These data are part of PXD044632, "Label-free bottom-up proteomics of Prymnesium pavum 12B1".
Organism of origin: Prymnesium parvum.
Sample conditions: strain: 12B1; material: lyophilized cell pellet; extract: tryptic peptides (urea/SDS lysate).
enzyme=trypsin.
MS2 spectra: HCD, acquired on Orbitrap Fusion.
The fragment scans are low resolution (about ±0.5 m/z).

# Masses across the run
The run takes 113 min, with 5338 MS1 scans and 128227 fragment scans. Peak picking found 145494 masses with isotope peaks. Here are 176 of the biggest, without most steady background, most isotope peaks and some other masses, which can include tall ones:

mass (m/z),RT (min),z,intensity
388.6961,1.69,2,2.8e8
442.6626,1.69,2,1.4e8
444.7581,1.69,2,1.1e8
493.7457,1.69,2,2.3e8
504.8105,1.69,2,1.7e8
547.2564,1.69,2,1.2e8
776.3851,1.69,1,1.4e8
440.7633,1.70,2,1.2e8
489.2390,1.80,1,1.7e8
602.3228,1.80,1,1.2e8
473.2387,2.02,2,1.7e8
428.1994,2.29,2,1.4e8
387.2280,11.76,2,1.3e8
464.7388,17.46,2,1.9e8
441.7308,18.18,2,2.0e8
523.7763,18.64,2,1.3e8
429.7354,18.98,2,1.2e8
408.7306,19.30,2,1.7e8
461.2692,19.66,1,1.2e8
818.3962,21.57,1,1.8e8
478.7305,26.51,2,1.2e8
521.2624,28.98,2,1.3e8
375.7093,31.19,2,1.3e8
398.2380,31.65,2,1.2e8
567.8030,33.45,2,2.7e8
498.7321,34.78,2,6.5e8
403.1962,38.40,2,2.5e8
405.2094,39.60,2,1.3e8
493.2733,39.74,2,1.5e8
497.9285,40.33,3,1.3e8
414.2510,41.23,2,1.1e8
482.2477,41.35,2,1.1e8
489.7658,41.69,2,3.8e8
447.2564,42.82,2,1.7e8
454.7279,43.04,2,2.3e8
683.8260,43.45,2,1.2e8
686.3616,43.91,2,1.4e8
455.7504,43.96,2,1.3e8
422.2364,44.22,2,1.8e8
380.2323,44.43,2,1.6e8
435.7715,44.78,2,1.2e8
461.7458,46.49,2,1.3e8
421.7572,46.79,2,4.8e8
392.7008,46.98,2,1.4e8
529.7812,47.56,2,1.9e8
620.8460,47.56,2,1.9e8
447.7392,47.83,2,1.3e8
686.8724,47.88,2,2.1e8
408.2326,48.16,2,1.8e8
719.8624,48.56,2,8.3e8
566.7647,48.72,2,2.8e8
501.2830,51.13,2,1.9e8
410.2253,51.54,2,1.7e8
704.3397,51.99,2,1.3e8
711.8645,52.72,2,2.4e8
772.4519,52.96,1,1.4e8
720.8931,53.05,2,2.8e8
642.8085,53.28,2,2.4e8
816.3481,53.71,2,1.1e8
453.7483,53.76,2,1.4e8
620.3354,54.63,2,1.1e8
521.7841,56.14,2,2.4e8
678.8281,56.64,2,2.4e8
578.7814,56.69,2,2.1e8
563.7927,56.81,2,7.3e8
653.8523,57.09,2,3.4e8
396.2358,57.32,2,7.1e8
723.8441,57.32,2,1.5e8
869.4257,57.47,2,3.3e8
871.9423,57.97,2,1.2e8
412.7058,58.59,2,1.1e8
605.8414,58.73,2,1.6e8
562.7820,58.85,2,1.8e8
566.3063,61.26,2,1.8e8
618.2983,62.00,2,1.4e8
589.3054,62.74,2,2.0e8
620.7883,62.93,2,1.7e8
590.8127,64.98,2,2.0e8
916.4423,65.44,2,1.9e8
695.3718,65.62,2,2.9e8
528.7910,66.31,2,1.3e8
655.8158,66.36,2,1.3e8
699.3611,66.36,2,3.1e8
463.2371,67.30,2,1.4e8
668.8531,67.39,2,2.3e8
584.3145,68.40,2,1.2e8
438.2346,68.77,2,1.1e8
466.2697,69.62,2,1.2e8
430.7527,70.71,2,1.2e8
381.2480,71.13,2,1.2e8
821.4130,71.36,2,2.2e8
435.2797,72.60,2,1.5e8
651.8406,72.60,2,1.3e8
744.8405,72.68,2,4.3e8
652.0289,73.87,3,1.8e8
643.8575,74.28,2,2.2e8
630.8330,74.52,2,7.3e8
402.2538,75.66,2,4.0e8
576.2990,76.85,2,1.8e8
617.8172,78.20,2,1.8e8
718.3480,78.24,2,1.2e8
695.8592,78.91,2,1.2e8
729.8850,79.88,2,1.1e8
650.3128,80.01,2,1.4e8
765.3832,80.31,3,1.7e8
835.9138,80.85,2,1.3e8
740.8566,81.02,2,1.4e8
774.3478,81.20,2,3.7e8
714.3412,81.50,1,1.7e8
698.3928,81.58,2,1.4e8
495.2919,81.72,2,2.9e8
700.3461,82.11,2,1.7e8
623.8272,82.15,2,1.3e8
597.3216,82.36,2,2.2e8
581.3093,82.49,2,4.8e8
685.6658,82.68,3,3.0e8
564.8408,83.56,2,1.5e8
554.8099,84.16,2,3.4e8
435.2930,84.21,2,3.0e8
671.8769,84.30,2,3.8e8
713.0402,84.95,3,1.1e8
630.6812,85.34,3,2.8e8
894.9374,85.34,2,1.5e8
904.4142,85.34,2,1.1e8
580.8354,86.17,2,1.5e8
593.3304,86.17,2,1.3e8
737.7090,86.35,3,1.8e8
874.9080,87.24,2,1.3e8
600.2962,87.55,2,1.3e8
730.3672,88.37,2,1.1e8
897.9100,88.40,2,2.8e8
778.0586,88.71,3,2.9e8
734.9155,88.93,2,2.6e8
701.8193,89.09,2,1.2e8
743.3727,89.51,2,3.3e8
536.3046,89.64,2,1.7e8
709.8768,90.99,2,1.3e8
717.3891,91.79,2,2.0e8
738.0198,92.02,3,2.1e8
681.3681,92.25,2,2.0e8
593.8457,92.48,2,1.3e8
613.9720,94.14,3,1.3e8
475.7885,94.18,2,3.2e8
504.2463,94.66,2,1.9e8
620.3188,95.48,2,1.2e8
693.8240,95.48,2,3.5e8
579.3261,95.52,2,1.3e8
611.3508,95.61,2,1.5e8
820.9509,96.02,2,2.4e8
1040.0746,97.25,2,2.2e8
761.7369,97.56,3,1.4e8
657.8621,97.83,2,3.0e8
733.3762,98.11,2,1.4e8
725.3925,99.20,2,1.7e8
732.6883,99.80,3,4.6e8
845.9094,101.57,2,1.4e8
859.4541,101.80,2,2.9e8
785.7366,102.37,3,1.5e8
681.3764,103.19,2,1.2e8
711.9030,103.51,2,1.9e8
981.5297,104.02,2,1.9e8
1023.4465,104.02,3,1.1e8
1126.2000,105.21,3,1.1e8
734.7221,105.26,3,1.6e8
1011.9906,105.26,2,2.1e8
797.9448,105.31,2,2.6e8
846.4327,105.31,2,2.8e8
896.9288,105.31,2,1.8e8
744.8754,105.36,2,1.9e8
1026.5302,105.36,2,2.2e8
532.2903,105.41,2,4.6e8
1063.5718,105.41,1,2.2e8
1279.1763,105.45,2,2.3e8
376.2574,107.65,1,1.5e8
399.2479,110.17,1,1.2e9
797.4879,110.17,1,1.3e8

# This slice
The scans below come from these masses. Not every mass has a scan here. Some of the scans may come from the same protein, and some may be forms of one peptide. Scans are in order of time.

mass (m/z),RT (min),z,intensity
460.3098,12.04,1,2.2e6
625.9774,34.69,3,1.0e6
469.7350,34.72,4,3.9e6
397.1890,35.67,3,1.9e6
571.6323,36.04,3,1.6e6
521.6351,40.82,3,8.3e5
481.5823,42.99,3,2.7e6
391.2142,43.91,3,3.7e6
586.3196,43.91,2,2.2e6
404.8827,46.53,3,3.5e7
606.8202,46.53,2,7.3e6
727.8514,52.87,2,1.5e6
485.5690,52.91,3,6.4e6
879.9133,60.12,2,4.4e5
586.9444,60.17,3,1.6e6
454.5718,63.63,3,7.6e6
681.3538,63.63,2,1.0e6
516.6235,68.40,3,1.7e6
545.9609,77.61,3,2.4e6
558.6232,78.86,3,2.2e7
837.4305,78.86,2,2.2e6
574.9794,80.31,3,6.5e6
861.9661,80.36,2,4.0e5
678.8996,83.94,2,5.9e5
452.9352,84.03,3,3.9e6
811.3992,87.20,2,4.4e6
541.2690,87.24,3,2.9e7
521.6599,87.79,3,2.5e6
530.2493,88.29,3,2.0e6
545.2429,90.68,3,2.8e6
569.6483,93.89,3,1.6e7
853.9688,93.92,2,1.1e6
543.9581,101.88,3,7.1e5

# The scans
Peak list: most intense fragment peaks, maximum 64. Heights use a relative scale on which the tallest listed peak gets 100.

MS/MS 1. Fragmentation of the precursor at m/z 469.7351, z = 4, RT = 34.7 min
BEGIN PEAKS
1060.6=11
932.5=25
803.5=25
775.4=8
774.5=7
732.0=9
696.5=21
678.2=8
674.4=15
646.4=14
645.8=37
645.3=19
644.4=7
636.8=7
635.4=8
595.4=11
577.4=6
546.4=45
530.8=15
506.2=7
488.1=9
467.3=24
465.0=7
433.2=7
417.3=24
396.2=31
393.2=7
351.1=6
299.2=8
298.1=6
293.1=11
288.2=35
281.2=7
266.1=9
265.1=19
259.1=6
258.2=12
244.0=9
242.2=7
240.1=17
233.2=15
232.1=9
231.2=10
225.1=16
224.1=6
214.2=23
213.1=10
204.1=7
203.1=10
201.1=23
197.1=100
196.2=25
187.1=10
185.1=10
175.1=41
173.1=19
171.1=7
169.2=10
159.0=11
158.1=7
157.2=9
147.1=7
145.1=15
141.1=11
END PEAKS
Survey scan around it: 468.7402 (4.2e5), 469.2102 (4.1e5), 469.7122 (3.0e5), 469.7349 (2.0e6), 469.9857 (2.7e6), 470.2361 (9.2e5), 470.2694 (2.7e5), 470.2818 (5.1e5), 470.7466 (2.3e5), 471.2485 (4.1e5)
Assignments: y4 (546.4), y1 (175.1), y10^2 (645.8), y2 (288.2), b4-H2O (396.2), y7 (932.5), y6 (803.5), y3 (417.3), b5-H2O (467.3), a2 (214.2), y11^2 (696.5), b2-NH3 (225.1), y5 (674.4), y8^2 (530.8), y9^2 (595.4), y8 (1060.6), y12^2 (732.0), y1-H2O (157.2), b3 (299.2), b3-H2O (281.2), b2 (242.2), b2-H2O (224.1)
Ranked matches:
  QIGDATTEKEEKEELR, probability 99%

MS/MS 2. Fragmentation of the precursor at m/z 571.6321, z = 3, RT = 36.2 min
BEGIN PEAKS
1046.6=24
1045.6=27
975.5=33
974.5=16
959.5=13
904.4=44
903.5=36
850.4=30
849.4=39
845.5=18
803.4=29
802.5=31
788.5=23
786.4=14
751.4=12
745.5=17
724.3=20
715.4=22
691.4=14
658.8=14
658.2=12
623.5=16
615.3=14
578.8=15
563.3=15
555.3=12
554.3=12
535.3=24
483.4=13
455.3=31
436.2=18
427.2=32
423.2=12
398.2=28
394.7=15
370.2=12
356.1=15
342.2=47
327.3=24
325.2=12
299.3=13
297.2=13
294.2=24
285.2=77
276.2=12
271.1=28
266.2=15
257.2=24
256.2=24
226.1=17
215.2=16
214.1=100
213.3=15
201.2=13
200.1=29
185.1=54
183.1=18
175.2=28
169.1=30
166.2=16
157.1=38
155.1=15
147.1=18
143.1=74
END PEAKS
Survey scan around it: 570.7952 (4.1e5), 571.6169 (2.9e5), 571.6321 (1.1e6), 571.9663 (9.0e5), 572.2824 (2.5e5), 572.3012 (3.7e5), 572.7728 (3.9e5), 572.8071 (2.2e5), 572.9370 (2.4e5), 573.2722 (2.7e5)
Assignments: b3 (214.1), b4 (285.2), b2 (143.1), y1-H2O (157.1), y8 (903.5), y7 (802.5), y1 (175.2), b5 (398.2), y10 (1045.6), a4 (257.2), y6 (745.5), y9 (974.5), y16^2 (786.4), b9^2 (370.2)
Ranked matches:
  AAAAIAAQAATGPEESKR, probability 99%

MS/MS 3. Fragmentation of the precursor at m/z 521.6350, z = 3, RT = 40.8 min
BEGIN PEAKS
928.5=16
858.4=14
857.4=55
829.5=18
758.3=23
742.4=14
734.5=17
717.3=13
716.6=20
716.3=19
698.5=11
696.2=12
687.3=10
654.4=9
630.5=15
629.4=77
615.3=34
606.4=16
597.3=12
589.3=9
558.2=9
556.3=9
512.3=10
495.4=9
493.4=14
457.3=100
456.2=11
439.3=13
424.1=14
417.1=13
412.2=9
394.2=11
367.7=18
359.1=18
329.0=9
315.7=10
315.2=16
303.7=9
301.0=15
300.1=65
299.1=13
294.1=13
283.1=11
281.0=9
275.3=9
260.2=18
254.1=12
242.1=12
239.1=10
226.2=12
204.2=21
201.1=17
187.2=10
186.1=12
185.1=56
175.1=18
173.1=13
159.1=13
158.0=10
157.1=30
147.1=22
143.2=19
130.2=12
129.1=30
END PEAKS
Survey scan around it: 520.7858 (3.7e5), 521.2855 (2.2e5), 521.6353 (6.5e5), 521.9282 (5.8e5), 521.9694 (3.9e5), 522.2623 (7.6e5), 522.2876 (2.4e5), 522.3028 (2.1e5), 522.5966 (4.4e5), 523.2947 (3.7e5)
Assignments: y5 (457.3), y7 (615.3), y1-H2O or b2^2 (129.1), y1 (147.1), y2 (204.2), y9 (829.5), b6^2 (367.7), b6 (734.5), b5 (606.4), b4 (493.4), y5-H2O (439.3), b3 (394.2), b5^2 (303.7), b5-NH3 (589.3)
Ranked matches:
  KQHVLQLTGTPGVGK, probability 99%

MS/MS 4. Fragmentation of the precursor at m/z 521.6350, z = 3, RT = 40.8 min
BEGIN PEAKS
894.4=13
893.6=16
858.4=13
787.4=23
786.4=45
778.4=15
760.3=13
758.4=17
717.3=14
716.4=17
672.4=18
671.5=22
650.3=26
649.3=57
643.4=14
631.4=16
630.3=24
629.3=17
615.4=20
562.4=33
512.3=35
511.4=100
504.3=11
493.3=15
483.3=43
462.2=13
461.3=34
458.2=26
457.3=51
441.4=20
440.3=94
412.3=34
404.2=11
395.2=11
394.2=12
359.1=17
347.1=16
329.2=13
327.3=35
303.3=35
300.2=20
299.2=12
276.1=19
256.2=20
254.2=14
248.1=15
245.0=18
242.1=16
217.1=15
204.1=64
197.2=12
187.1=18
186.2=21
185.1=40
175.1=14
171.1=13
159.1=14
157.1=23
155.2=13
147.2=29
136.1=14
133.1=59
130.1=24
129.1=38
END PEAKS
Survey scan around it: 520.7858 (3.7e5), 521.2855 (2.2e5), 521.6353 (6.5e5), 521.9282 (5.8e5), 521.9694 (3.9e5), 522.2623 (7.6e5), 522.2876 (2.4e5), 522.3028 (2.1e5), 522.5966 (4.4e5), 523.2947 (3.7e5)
Same precursor as scan 3 and at about the same time. Shared peaks include scan 3's b3, b4, y1, y2, y5 and y7.
Assignments: y2 (204.1), y5 (457.3), y1-H2O or b2^2 (129.1), y3 (303.3), y1 (147.2), y7 (615.4), y8 or b6-H2O (716.4), b4 (493.3), b3 (394.2)
Ranked matches:
  KQHVLQLTGTPGVGK, probability 99%

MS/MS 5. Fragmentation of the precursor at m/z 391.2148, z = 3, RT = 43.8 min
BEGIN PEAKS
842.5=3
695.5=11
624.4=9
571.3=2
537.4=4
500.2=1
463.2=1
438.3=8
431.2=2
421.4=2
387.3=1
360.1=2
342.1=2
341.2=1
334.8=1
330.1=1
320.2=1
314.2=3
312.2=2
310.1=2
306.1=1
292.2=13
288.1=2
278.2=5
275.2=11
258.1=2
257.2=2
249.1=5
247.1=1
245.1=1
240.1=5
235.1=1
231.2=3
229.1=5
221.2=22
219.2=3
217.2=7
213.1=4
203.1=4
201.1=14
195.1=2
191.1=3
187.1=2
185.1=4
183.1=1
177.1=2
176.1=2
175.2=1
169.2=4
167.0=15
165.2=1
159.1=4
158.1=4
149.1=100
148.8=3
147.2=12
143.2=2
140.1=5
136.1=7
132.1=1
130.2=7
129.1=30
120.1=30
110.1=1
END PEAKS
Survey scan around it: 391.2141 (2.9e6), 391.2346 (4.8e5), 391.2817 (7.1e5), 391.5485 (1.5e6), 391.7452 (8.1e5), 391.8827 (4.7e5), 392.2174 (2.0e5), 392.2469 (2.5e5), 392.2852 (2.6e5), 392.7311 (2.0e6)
Assignments: y1-H2O (129.1), F immonium (120.1), a2 (201.1), y1 (147.2), y6 (695.5), y2 (275.2), y5 (624.4), y3 (438.3), Y immonium (136.1), b2 (229.1), y4 (537.4), y7 (842.5), y2-H2O (257.2), b3-H2O (312.2)
Ranked matches:
  VETFASVYKK, probability 99%

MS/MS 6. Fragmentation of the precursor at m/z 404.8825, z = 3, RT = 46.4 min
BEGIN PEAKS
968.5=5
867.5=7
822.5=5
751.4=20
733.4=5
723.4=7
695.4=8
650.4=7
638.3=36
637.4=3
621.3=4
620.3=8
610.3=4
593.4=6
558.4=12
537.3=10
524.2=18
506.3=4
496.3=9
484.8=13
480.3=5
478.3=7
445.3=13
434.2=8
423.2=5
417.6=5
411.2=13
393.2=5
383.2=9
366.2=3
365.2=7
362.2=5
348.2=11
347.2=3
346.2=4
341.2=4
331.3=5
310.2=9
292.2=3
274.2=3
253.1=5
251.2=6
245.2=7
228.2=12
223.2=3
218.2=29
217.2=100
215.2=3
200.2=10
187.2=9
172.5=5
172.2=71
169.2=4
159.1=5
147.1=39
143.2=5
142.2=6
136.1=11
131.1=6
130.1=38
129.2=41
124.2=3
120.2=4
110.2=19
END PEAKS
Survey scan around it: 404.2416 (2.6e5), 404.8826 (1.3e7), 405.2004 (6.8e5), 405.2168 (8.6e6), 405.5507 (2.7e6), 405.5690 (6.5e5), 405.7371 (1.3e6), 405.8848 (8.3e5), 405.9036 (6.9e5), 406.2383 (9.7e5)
Assignments: a2 (217.2), y1-H2O (129.2), y1 (147.1), H immonium (110.2), y9^2 (484.8), y4 (445.3), y5 (558.4), y6^2 (348.2), y2-H2O (200.2), y8^2 (434.2), y6 (695.4), y8 (867.5), b2 (245.2), y3 (331.3), y9 (968.5), b3 (346.2)
Ranked matches:
  MITGDHLNIAK, probability 99%

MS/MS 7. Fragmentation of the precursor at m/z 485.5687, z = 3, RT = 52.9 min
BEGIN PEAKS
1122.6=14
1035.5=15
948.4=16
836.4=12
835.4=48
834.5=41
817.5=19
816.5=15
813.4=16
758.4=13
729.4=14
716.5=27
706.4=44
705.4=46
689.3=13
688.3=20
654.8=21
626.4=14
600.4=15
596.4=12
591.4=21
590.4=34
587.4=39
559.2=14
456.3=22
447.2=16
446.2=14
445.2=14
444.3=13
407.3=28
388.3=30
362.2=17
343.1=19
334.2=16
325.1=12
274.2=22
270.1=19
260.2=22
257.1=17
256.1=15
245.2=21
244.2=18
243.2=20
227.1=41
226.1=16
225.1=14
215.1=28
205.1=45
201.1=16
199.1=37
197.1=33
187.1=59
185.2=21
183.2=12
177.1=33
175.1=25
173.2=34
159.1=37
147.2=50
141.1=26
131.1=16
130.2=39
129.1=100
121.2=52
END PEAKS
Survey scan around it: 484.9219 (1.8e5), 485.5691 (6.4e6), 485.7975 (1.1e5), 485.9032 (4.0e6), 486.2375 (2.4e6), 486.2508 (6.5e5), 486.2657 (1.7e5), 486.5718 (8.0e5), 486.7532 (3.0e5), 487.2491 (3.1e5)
Assignments: y1-H2O (129.1), b2-H2O (187.1), y1 (147.2), y6 (705.4), b2 (205.1), y7 (834.5), y5 (590.4), a2 (177.1), y3 (388.3), y2 (260.2), b12^2 or y12^2 (654.8), y2-NH3 (243.2), b3 (334.2), y7-H2O (816.5)
Ranked matches:
  FGESSLEDSDKLK, probability 99%

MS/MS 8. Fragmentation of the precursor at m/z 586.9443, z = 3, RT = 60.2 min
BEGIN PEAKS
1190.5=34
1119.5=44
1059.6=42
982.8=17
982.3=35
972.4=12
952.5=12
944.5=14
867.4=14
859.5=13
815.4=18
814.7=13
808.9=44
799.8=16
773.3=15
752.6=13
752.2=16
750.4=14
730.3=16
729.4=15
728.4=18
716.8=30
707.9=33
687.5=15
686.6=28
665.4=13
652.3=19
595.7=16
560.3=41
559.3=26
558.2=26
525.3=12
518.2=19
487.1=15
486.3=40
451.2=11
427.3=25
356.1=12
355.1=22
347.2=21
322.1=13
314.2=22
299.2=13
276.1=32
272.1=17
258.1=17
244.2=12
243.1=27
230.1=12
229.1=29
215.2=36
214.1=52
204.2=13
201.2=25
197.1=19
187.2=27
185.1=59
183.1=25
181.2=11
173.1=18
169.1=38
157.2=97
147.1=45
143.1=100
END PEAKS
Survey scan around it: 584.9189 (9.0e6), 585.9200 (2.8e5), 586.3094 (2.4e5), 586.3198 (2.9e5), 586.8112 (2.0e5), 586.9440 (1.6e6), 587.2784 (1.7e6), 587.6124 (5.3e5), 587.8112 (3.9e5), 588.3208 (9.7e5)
Assignments: b2 (143.1), b3 (214.1), y1 (147.1), y15^2 (808.9), y10 (1119.5), y10^2 (560.3), y9 (982.3), y11 (1190.5), y2 (276.1), y13^2 (716.8), y3 (347.2), y12^2 (652.3), y5 (518.2), y7 (752.2), y11^2 (595.7), y14^2 (773.3), y8 (867.4), y6 (665.4), a4 (299.2)
Ranked matches:
  AAAIELAHDDSFGNAEK, probability 99%

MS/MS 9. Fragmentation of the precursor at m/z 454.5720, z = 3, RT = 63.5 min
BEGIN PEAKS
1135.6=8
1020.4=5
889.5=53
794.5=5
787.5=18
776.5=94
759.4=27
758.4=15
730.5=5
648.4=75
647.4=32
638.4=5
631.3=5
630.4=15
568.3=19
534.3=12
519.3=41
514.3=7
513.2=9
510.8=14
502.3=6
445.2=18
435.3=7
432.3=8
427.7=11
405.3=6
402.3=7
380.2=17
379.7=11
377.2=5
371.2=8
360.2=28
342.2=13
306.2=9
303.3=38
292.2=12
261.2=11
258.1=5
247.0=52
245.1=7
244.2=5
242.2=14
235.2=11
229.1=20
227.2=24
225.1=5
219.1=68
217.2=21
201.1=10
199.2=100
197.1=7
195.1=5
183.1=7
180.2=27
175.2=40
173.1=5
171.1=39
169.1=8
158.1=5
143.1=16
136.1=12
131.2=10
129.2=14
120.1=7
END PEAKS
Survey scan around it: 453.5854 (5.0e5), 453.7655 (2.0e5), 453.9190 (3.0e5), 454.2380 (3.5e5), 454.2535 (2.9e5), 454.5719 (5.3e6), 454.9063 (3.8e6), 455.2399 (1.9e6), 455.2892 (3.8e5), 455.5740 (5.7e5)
Assignments: a2 (199.2), y6 (776.5), y5 (648.4), y7 (889.5), y4 (519.3), y1 (175.2), y2 (303.3), y6-NH3 (759.4), b2 (227.2), y9^2 (568.3), y7^2 or a4 (445.2), y6-H2O (758.4), y5-H2O (630.4), y8^2 (510.8), b3 (342.2), y6-H2O^2 or y9^3 (379.7), y3 (432.3), y9 (1135.6), y1-NH3 (158.1), y8 (1020.4)
Ranked matches:
  LLDMLQESEKR, probability 99%

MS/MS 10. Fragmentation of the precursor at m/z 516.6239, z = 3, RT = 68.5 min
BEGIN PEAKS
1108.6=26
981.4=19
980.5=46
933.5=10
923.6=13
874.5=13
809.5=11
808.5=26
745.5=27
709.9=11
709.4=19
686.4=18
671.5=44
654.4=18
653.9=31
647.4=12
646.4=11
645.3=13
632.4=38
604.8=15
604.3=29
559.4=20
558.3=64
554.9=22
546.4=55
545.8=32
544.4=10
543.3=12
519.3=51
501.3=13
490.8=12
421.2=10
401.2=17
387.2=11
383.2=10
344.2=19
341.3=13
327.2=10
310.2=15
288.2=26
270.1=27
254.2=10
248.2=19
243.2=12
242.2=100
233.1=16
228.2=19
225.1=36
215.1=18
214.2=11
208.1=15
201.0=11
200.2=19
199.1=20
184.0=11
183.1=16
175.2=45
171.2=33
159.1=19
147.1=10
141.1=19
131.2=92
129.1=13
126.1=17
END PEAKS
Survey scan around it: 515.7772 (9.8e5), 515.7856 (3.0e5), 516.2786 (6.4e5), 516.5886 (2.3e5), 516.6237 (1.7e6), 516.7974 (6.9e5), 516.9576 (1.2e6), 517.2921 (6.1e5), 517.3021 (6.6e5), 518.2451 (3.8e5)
Assignments: b2 (242.2), y5 (558.3), y9 (980.5), y1 (175.2), y6 (671.5), b2-NH3 (225.1), b3^2 (171.2), y10-H2O^2 (545.8), y12^2 (653.9), y11^2 (604.3), y10 (1108.6), y2 (288.2), y7 (808.5), y10^2 (554.9), y5 M+1 (559.4), y9 M+1 (981.4), y4 (501.3), b3 (341.3), y8 (923.6), y9^2 (490.8), y7 M+1 (809.5), a2 (214.2), y3 (387.2)
Ranked matches:
  LQVVQGDHLGNVLR, probability 99%

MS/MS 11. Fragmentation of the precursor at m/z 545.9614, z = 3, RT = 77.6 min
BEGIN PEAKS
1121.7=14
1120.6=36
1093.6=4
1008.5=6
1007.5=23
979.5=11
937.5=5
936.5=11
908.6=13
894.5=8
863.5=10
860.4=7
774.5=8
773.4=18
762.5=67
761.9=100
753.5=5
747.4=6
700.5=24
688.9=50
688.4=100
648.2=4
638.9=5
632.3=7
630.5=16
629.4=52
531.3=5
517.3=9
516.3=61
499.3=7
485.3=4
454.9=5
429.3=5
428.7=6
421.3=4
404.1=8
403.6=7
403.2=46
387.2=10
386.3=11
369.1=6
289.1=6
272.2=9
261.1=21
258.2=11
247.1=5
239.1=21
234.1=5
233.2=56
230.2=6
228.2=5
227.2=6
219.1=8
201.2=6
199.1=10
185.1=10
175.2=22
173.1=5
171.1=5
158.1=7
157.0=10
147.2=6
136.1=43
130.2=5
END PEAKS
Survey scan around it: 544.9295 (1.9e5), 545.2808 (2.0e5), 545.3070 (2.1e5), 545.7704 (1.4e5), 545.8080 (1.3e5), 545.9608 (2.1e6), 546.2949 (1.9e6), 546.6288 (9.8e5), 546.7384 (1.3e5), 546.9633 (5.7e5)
Assignments: y11^2 (688.4), y12^2 (761.9), y4 or b4 (516.3), a2 (233.2), y5 (629.4), y3 (403.2), Y immonium (136.1), y9 or b9 (1120.6), y6 (700.5), b8 (1007.5), y1 (175.2), b2 (261.1), b6 (773.4), y5 M+1 (630.5), y3-NH3 (386.3), b7 (936.5), y7 (863.5), y2-NH3 (272.2), b6 M+1 (774.5), b8 M+1 (1008.5), y2 (289.1), b7 M+1 (937.5), y10^2 (638.9)
Ranked matches:
  IFVRPC[+57.0215]YALLNNR, probability 99%

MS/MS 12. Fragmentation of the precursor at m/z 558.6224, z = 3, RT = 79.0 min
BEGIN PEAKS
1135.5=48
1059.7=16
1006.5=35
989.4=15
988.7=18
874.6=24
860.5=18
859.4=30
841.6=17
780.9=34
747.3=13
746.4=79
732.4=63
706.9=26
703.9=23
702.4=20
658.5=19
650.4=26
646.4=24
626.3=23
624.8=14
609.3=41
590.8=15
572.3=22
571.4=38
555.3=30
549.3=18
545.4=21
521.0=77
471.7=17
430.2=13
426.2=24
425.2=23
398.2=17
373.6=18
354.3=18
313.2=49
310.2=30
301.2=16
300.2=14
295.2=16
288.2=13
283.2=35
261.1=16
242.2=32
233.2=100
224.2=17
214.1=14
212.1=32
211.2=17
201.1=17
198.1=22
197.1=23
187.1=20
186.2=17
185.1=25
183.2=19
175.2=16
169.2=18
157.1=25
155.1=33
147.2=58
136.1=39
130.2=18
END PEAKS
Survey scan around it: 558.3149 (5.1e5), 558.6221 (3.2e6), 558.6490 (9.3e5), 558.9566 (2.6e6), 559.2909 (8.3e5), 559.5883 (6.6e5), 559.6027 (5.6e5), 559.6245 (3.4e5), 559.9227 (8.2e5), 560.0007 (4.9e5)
Assignments: y6 (746.4), y14^3 (521.0), y13^2 (732.4), y1 (147.2), y9 (1135.5), y5 (609.3), Y immonium (136.1), y8 (1006.5), y14^2 (780.9), y7 (859.4), y2 (310.2), b5 (426.2), y12^2 (703.9), a2 (183.2), y7 M+1 (860.5), b2 (211.2), a5 (398.2), y10^2 (624.8), y7^2 (430.2), y6 M+1 (747.3)
Ranked matches:
  IPGSAIEFIHNNAYK, probability 99%

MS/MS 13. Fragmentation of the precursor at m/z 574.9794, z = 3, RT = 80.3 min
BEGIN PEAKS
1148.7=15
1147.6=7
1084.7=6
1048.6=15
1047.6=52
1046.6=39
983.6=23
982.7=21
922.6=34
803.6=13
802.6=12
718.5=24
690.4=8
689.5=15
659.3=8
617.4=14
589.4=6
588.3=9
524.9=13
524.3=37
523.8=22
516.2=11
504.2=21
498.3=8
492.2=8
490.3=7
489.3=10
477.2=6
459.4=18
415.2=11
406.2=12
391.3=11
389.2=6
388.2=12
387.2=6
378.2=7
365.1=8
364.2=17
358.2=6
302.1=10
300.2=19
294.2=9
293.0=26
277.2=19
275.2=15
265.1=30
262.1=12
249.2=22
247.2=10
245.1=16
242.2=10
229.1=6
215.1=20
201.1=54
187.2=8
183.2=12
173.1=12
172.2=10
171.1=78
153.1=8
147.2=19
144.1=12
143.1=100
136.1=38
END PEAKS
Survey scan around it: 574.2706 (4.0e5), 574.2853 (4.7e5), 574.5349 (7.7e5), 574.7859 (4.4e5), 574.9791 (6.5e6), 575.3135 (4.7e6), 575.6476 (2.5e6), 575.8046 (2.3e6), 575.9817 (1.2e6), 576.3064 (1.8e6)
Assignments: a2 (143.1), b2 (171.1), y9 (1046.6), Y immonium (136.1), y9^2 (524.3), b3 (300.2), y1 (147.2), y4 (459.4), y2 (275.2), y6 (689.5), y14-H2O^2 (803.6), y7 (802.6), y3 or b7^2 (388.2), y5 (588.3), y6 M+1 (690.4), b2-H2O (153.1), y10 (1147.6)
Ranked matches:
  VAEYLTPM[+15.9949]LTEALKK, probability 99%

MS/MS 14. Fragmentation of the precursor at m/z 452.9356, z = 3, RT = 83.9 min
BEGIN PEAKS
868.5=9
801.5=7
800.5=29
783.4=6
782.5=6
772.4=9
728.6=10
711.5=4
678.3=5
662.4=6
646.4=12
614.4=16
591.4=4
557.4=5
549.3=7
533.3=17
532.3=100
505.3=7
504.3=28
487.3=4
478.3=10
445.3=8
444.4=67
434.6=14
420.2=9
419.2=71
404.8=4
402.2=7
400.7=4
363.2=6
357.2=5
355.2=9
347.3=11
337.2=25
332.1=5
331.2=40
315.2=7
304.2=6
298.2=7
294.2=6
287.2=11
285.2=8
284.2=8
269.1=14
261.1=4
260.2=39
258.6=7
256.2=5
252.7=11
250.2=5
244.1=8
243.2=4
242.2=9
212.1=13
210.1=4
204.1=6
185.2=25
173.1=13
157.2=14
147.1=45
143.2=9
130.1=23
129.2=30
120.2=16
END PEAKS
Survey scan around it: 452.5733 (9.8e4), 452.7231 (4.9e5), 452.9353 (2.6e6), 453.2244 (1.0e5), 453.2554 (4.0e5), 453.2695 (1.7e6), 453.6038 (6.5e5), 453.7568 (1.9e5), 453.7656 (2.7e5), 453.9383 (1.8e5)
Assignments: b4 (532.3), b3 (419.2), y4 (444.4), y1 (147.1), y3 (331.2), y2 (260.2), y1-H2O (129.2), b7 (800.5), a4 (504.3), b4 M+1 (533.3), F immonium (120.2), y6 (614.4), b2-NH3 (287.2), y7 (728.6), y2-H2O (242.2), b3 M+1 (420.2), y4 M+1 (445.3), b10^2 (549.3), b7 M+1 (801.5), b5^2 (315.2), b3-NH3 (402.2), b2 (304.2), b7-NH3 (783.4), b6-H2O^2 (363.2), b7-H2O (782.5), y5 (557.4), b3^2 (210.1), b7^2 (400.7), y7-NH3 (711.5)
Ranked matches:
  FRDLPNGILALK, probability 99%

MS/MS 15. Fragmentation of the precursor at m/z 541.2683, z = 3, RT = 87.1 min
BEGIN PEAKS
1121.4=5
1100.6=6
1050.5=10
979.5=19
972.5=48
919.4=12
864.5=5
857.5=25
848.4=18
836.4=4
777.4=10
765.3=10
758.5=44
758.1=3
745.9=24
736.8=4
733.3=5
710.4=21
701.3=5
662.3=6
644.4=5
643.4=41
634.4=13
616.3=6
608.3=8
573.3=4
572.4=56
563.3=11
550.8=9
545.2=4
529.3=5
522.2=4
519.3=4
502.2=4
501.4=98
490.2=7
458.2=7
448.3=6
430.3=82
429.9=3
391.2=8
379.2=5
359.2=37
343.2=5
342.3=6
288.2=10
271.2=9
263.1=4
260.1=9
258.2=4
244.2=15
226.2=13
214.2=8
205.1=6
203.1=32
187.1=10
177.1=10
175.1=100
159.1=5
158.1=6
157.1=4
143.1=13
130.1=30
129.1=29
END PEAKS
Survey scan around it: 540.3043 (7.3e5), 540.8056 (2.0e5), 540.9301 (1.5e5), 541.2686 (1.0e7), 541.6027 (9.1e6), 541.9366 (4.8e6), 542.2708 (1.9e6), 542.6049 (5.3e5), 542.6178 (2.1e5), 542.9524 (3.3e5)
Assignments: y1 (175.1), y5 (501.4), y4 (430.3), y6 (572.4), y10 (972.5), y8 (758.5), y7 (643.4), y3 (359.2), b2 (203.1), y9 (857.5), y15^2 (745.9), y14^2 (710.4), b9 (979.5), b7 (765.3), b10 (1050.5), y2 (288.2), b3 (260.1), y2-NH3 (271.2), y11^2 (550.8), y12^2 (608.3), b9^2 (490.2), y1-NH3 (158.1), y3-NH3 (342.3), y11 (1100.6), a4 (379.2), y7 M+1 (644.4), b8 (864.5), y1-H2O (157.1), y6 M+1 (573.3), y5 M+1 (502.2), b5 (522.2)
Ranked matches:
  MAGFDKDVDAAAAALR, probability 99%

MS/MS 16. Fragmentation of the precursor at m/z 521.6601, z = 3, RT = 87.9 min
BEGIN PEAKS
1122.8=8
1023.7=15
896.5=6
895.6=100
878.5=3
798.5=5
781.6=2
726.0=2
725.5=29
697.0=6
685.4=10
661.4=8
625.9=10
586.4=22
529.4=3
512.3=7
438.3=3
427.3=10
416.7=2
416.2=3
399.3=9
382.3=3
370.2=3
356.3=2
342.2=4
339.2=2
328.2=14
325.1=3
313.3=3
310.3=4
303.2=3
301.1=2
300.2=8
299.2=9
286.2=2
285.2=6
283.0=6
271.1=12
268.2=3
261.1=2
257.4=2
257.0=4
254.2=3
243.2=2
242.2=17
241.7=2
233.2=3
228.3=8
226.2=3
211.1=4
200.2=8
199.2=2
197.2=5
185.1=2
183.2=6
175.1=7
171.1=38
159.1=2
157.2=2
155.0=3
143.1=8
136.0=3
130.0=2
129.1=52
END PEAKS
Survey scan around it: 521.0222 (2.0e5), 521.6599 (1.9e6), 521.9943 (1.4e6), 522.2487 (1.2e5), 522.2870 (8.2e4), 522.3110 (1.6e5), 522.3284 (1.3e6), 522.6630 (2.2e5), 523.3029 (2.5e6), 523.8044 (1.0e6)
Assignments: y8 (895.6), b2 (171.1), y15^2 (725.5), y5 (586.4), b3 (242.2), y9 (1023.7), y12^2 (625.9), y6 (685.4), y3-NH3 (399.3), a2 (143.1), y13^2 (661.4), y10 (1122.8), y1 (175.1), y14^2 (697.0), y8 M+1 (896.5), y7 (798.5), y3 (416.2), b10 (878.5), y2 (303.2), b4 (313.3), y4 (529.4), b5 (370.2)
Ranked matches:
  IGAAGAVKPLVGLLQR, probability 99%

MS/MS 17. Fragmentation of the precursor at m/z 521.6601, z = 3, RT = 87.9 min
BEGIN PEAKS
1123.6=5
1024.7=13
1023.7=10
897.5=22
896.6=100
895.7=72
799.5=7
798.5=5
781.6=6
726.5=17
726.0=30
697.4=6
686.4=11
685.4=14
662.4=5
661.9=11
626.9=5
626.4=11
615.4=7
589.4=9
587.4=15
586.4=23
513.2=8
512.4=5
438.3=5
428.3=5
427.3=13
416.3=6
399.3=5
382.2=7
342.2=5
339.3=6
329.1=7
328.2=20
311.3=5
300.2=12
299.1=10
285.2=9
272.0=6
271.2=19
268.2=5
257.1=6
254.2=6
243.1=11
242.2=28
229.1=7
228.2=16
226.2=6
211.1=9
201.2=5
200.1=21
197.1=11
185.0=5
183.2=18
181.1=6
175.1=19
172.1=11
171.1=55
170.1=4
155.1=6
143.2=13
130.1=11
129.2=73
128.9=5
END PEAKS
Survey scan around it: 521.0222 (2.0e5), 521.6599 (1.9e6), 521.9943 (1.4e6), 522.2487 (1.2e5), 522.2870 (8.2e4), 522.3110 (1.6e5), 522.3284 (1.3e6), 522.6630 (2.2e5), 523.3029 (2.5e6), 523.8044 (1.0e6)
Same precursor as scan 16 and at about the same time. The peaks in common include scan 16's y3, y5, y6, y7, y8, y9, y12^2 and y13^2.
Assignments: y8 (895.7), b2 (171.1), b3 (242.2), y5 (586.4), y1 (175.1), y6 (685.4), a2 (143.2), y13^2 (661.9), y12^2 (626.4), y9 (1023.7), y2-H2O or a4 (285.2), y7-NH3 (781.6), y3 (416.3), y7 (798.5), y3-NH3 (399.3)
Ranked matches:
  IGAAGAVKPLVGLLQR, probability 99%

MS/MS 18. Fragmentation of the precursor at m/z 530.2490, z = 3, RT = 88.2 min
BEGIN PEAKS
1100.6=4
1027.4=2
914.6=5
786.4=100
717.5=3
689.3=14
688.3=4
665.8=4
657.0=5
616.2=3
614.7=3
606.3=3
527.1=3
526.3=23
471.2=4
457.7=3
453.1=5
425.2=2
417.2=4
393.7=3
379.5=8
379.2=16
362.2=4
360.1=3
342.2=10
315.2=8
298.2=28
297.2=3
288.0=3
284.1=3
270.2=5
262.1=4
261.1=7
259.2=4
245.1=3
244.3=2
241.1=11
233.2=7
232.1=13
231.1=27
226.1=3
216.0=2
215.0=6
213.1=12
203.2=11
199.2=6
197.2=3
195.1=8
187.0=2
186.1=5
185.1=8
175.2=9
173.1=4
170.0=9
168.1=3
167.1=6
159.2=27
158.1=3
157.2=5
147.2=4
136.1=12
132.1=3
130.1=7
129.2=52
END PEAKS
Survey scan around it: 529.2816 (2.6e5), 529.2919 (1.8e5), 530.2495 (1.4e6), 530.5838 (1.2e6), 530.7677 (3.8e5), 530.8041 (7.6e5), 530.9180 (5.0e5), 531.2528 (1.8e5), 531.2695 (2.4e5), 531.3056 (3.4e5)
Assignments: y6 (786.4), W immonium (159.2), a2 (231.1), y4 (526.3), y3 (379.2), y5 (689.3), y2 (232.1), Y immonium (136.1), b2-H2O (241.1), b3-H2O (342.2), y1 (175.2), y1-H2O (157.2), y7 (914.6), y8 (1100.6), b2 (259.2), y3-NH3 (362.2), y10^2 (665.8), b4-H2O (471.2), y7^2 (457.7)
Ranked matches:
  EETEWKPYFFGR, probability 99%

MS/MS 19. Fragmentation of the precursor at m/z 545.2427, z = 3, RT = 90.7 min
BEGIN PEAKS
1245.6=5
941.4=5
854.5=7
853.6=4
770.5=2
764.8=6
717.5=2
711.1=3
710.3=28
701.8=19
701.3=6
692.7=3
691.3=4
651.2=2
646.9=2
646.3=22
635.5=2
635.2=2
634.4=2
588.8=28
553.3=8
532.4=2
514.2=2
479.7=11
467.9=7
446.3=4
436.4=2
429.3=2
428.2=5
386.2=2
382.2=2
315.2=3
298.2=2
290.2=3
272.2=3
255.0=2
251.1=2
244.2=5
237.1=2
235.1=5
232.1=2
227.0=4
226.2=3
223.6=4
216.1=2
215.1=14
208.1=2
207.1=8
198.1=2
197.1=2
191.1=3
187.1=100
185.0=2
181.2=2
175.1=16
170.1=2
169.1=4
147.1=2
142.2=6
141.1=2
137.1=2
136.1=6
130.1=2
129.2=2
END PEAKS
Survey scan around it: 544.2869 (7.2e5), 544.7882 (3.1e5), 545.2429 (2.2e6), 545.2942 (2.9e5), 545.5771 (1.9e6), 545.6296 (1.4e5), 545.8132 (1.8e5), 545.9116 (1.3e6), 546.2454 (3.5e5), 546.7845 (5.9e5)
Assignments: a2 (187.1), y9^2 (588.8), y11^2 (710.3), y10^2 (646.3), y1 (175.1), b2 (215.1), y7^2 (479.7), y8^2 (553.3), y11-H2O^2 (701.3), Y immonium (136.1), y7-NH3 (941.4), y3-H2O (428.2), y3^2 (223.6), y5-NH3 (691.3), y3 (446.3), a3 (315.2), y2-H2O (272.2), y2 (290.2), b2-H2O (197.1)
Ranked matches:
  DVQDAFSYFDRDR, probability 99%

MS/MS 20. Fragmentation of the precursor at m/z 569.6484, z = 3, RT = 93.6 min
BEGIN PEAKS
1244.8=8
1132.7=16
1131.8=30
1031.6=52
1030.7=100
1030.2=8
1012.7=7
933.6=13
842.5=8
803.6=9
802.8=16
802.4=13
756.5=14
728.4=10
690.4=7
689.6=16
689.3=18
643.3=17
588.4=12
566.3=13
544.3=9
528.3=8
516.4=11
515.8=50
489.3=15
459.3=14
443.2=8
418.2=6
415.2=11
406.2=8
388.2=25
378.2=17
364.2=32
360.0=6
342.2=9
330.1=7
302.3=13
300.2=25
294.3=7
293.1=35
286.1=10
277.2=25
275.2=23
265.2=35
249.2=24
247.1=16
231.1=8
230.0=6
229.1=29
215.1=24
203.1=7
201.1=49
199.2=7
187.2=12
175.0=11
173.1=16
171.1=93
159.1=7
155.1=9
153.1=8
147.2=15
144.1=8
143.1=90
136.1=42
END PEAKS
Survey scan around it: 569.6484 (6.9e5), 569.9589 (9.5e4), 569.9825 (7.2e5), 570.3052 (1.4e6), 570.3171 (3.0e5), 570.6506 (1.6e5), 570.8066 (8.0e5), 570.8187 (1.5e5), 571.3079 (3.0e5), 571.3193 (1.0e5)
Compared with scan 13, the neutral mass is about 15.99 Da lighter. Recurring here: that scan's b2, b3, y1, y2, y4, y5, y6 and y7. Moved by the same mass, divided by the ion's charge: that scan's y9 to 1030.7, y9^2 to 515.8, y10 to 1131.8.
Assignments: y9 (1030.7), b2 (171.1), a2 (143.1), y9 M+1 (1031.6), y9^2 (515.8), Y immonium (136.1), y10 (1131.8), b3 (300.2), y3 (388.2), y2 (275.2), y6 (689.3), y10^3 (378.2), y10 M+1 (1132.7), y7 (802.8), y1 (147.2), y4 (459.3), b7-H2O (756.5), y10^2 (566.3), y8 (933.6), y5 (588.4), y7 M+1 (803.6), y11 (1244.8), b2-H2O (153.1), y9-H2O (1012.7)
Ranked matches:
  VAEYLTPMLTEALKK, probability 99%

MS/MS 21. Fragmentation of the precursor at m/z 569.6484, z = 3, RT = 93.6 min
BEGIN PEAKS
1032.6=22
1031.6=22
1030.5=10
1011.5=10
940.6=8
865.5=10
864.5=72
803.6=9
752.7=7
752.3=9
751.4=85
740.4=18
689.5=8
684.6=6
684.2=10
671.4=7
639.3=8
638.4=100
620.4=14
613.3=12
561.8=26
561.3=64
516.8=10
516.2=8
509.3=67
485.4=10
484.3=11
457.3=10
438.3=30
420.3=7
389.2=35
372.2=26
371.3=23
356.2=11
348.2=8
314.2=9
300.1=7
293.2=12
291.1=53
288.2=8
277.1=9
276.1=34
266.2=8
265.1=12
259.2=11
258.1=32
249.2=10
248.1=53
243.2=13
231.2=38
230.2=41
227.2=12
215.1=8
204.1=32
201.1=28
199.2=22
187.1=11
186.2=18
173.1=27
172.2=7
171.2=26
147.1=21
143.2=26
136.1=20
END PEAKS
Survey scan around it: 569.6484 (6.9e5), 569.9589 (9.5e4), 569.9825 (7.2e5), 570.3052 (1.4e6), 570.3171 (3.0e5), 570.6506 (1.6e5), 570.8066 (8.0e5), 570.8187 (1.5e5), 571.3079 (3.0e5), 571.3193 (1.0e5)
Same precursor as scan 20 and at about the same time. Recurring here: scan 20's b2, b3, y1, y6, y9 and y9^2.
Assignments: y4^2 (230.2), a2 (143.2), b2 (171.2), y3-NH3 (371.3), y1 (147.1), Y immonium (136.1), y9 (1030.5), y9^2 (516.2), y6 (689.5), y6-H2O (671.4), b3 (300.1)
Ranked matches:
  VAEYLTPMLTEALKK, probability 90%

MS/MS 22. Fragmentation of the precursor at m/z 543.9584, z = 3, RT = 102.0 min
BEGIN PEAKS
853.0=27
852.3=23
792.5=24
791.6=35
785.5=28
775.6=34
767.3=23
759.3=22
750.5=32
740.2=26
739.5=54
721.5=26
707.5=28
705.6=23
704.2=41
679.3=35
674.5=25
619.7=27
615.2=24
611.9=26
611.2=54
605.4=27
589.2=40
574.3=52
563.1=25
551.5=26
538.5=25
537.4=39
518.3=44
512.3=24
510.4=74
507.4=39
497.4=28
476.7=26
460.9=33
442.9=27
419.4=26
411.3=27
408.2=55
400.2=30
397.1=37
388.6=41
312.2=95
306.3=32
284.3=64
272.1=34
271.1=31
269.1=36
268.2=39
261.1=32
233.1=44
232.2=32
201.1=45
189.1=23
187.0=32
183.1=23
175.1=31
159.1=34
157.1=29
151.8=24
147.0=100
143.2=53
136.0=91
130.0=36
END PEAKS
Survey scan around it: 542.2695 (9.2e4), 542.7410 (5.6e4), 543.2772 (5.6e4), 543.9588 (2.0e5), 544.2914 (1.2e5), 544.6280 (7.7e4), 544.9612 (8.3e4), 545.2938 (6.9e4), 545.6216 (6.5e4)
Assignments: y1 (147.0), y4 or b9^2 (510.4), y2 (284.3), b3 (408.2), y5 (611.2), y6 (739.5), a2 (233.1), b4 (507.4), y3 (397.1), b6 (679.3), b2 (261.1), y11^2 (611.9), y6-H2O (721.5), y8^2 (476.7)
Ranked matches:
  M[+15.9949]LM[+15.9949]VGDVLQTIIHK, probability 99%

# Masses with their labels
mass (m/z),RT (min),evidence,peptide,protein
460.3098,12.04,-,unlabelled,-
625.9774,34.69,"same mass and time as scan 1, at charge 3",QIGDATTEKEEKEELR,a variant or close relative of Uncharacterized protein (A0AB34ICF7)
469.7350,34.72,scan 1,QIGDATTEKEEKEELR,a variant or close relative of Uncharacterized protein (A0AB34ICF7)
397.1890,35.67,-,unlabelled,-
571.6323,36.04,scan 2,AAAAIAAQAATGPEESKR,U-box domain-containing protein (A0AB34K825)
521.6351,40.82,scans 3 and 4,KQHVLQLTGTPGVGK,Uncharacterized protein (A0AB34ICF7)
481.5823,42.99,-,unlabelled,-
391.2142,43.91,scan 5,VETFASVYKK,40S ribosomal protein S7 (A0AB34ILN5)
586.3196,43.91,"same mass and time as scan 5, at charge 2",VETFASVYKK,40S ribosomal protein S7 (A0AB34ILN5)
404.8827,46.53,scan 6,MITGDHLNIAK,Plasma membrane ATPase (A0AB34IDV0)
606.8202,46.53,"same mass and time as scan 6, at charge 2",MITGDHLNIAK,Plasma membrane ATPase (A0AB34IDV0)
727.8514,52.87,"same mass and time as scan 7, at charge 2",FGESSLEDSDKLK,DUF6815 domain-containing protein (A0AB34IVD7)
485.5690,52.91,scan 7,FGESSLEDSDKLK,DUF6815 domain-containing protein (A0AB34IVD7)
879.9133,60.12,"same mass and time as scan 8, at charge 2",AAAIELAHDDSFGNAEK,U-box domain-containing protein (A0AB34K825)
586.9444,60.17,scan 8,AAAIELAHDDSFGNAEK,U-box domain-containing protein (A0AB34K825)
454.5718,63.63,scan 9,LLDMLQESEKR,a variant or close relative of Uncharacterized protein (A0AB34ICF7)
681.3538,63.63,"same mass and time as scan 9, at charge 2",LLDMLQESEKR,a variant or close relative of Uncharacterized protein (A0AB34ICF7)
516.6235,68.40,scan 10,LQVVQGDHLGNVLR,Endothelin-converting enzyme 1 (A0AB34JNN3)
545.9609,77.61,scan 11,IFVRPC[+57.0215]YALLNNR,Uncharacterized protein (A0AB34ICF7)
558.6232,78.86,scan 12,IPGSAIEFIHNNAYK,Gfo/Idh/MocA-like oxidoreductase N-terminal domain-containing protein (A0AB34IR29)
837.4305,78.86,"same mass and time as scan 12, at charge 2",IPGSAIEFIHNNAYK,Gfo/Idh/MocA-like oxidoreductase N-terminal domain-containing protein (A0AB34IR29)
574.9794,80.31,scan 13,VAEYLTPM[+15.9949]LTEALKK,Gfo/Idh/MocA-like oxidoreductase N-terminal domain-containing protein (A0AB34IR29)
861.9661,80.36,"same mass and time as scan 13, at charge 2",VAEYLTPM[+15.9949]LTEALKK,Gfo/Idh/MocA-like oxidoreductase N-terminal domain-containing protein (A0AB34IR29)
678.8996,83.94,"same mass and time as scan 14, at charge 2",FRDLPNGILALK,Light harvesting protein (A0AB34J0Z7)
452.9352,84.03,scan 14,FRDLPNGILALK,Light harvesting protein (A0AB34J0Z7)
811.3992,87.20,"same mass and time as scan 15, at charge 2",MAGFDKDVDAAAAALR,Plasma membrane ATPase (A0AB34IDV0)
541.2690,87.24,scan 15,MAGFDKDVDAAAAALR,Plasma membrane ATPase (A0AB34IDV0)
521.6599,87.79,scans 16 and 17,IGAAGAVKPLVGLLQR,U-box domain-containing protein (A0AB34K825)
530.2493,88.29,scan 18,EETEWKPYFFGR,Uncharacterized protein (A0AB34ICF7)
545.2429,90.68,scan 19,DVQDAFSYFDRDR,EF-hand domain-containing protein (A0AB34JK93)
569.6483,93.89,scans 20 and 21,VAEYLTPMLTEALKK,Gfo/Idh/MocA-like oxidoreductase N-terminal domain-containing protein (A0AB34IR29)
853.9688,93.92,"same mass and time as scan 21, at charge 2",VAEYLTPMLTEALKK,Gfo/Idh/MocA-like oxidoreductase N-terminal domain-containing protein (A0AB34IR29)
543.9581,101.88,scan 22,M[+15.9949]LM[+15.9949]VGDVLQTIIHK,DUF6815 domain-containing protein (A0AB34IVD7)

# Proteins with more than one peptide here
- Scans 1, 3, 4, 9, 11 and 18: 5 peptides of Uncharacterized protein (AB1Y20_016824, A0AB34ICF7) or of its close relatives.
- Scans 2, 8, 16 and 17: 3 peptides of U-box domain-containing protein (AB1Y20_000925, A0AB34K825). These scans cover residues 72-88, 232-249 and 583-598 of its 907 residues.
- Scans 6 and 15: 2 peptides of Plasma membrane ATPase (AB1Y20_014485, A0AB34IDV0). These scans cover residues 375-390 and 513-523 of its 885 residues.
- Scans 7 and 22: 2 peptides of DUF6815 domain-containing protein (AB1Y20_007613, A0AB34IVD7). These scans cover residues 238-250 and 317-330 of its 461 residues.
- Scans 12, 13, 20 and 21: 2 peptides of Gfo/Idh/MocA-like oxidoreductase N-terminal domain-containing protein (AB1Y20_012097, A0AB34IR29). These scans cover residues 223-237 and 411-425 of its 425 residues.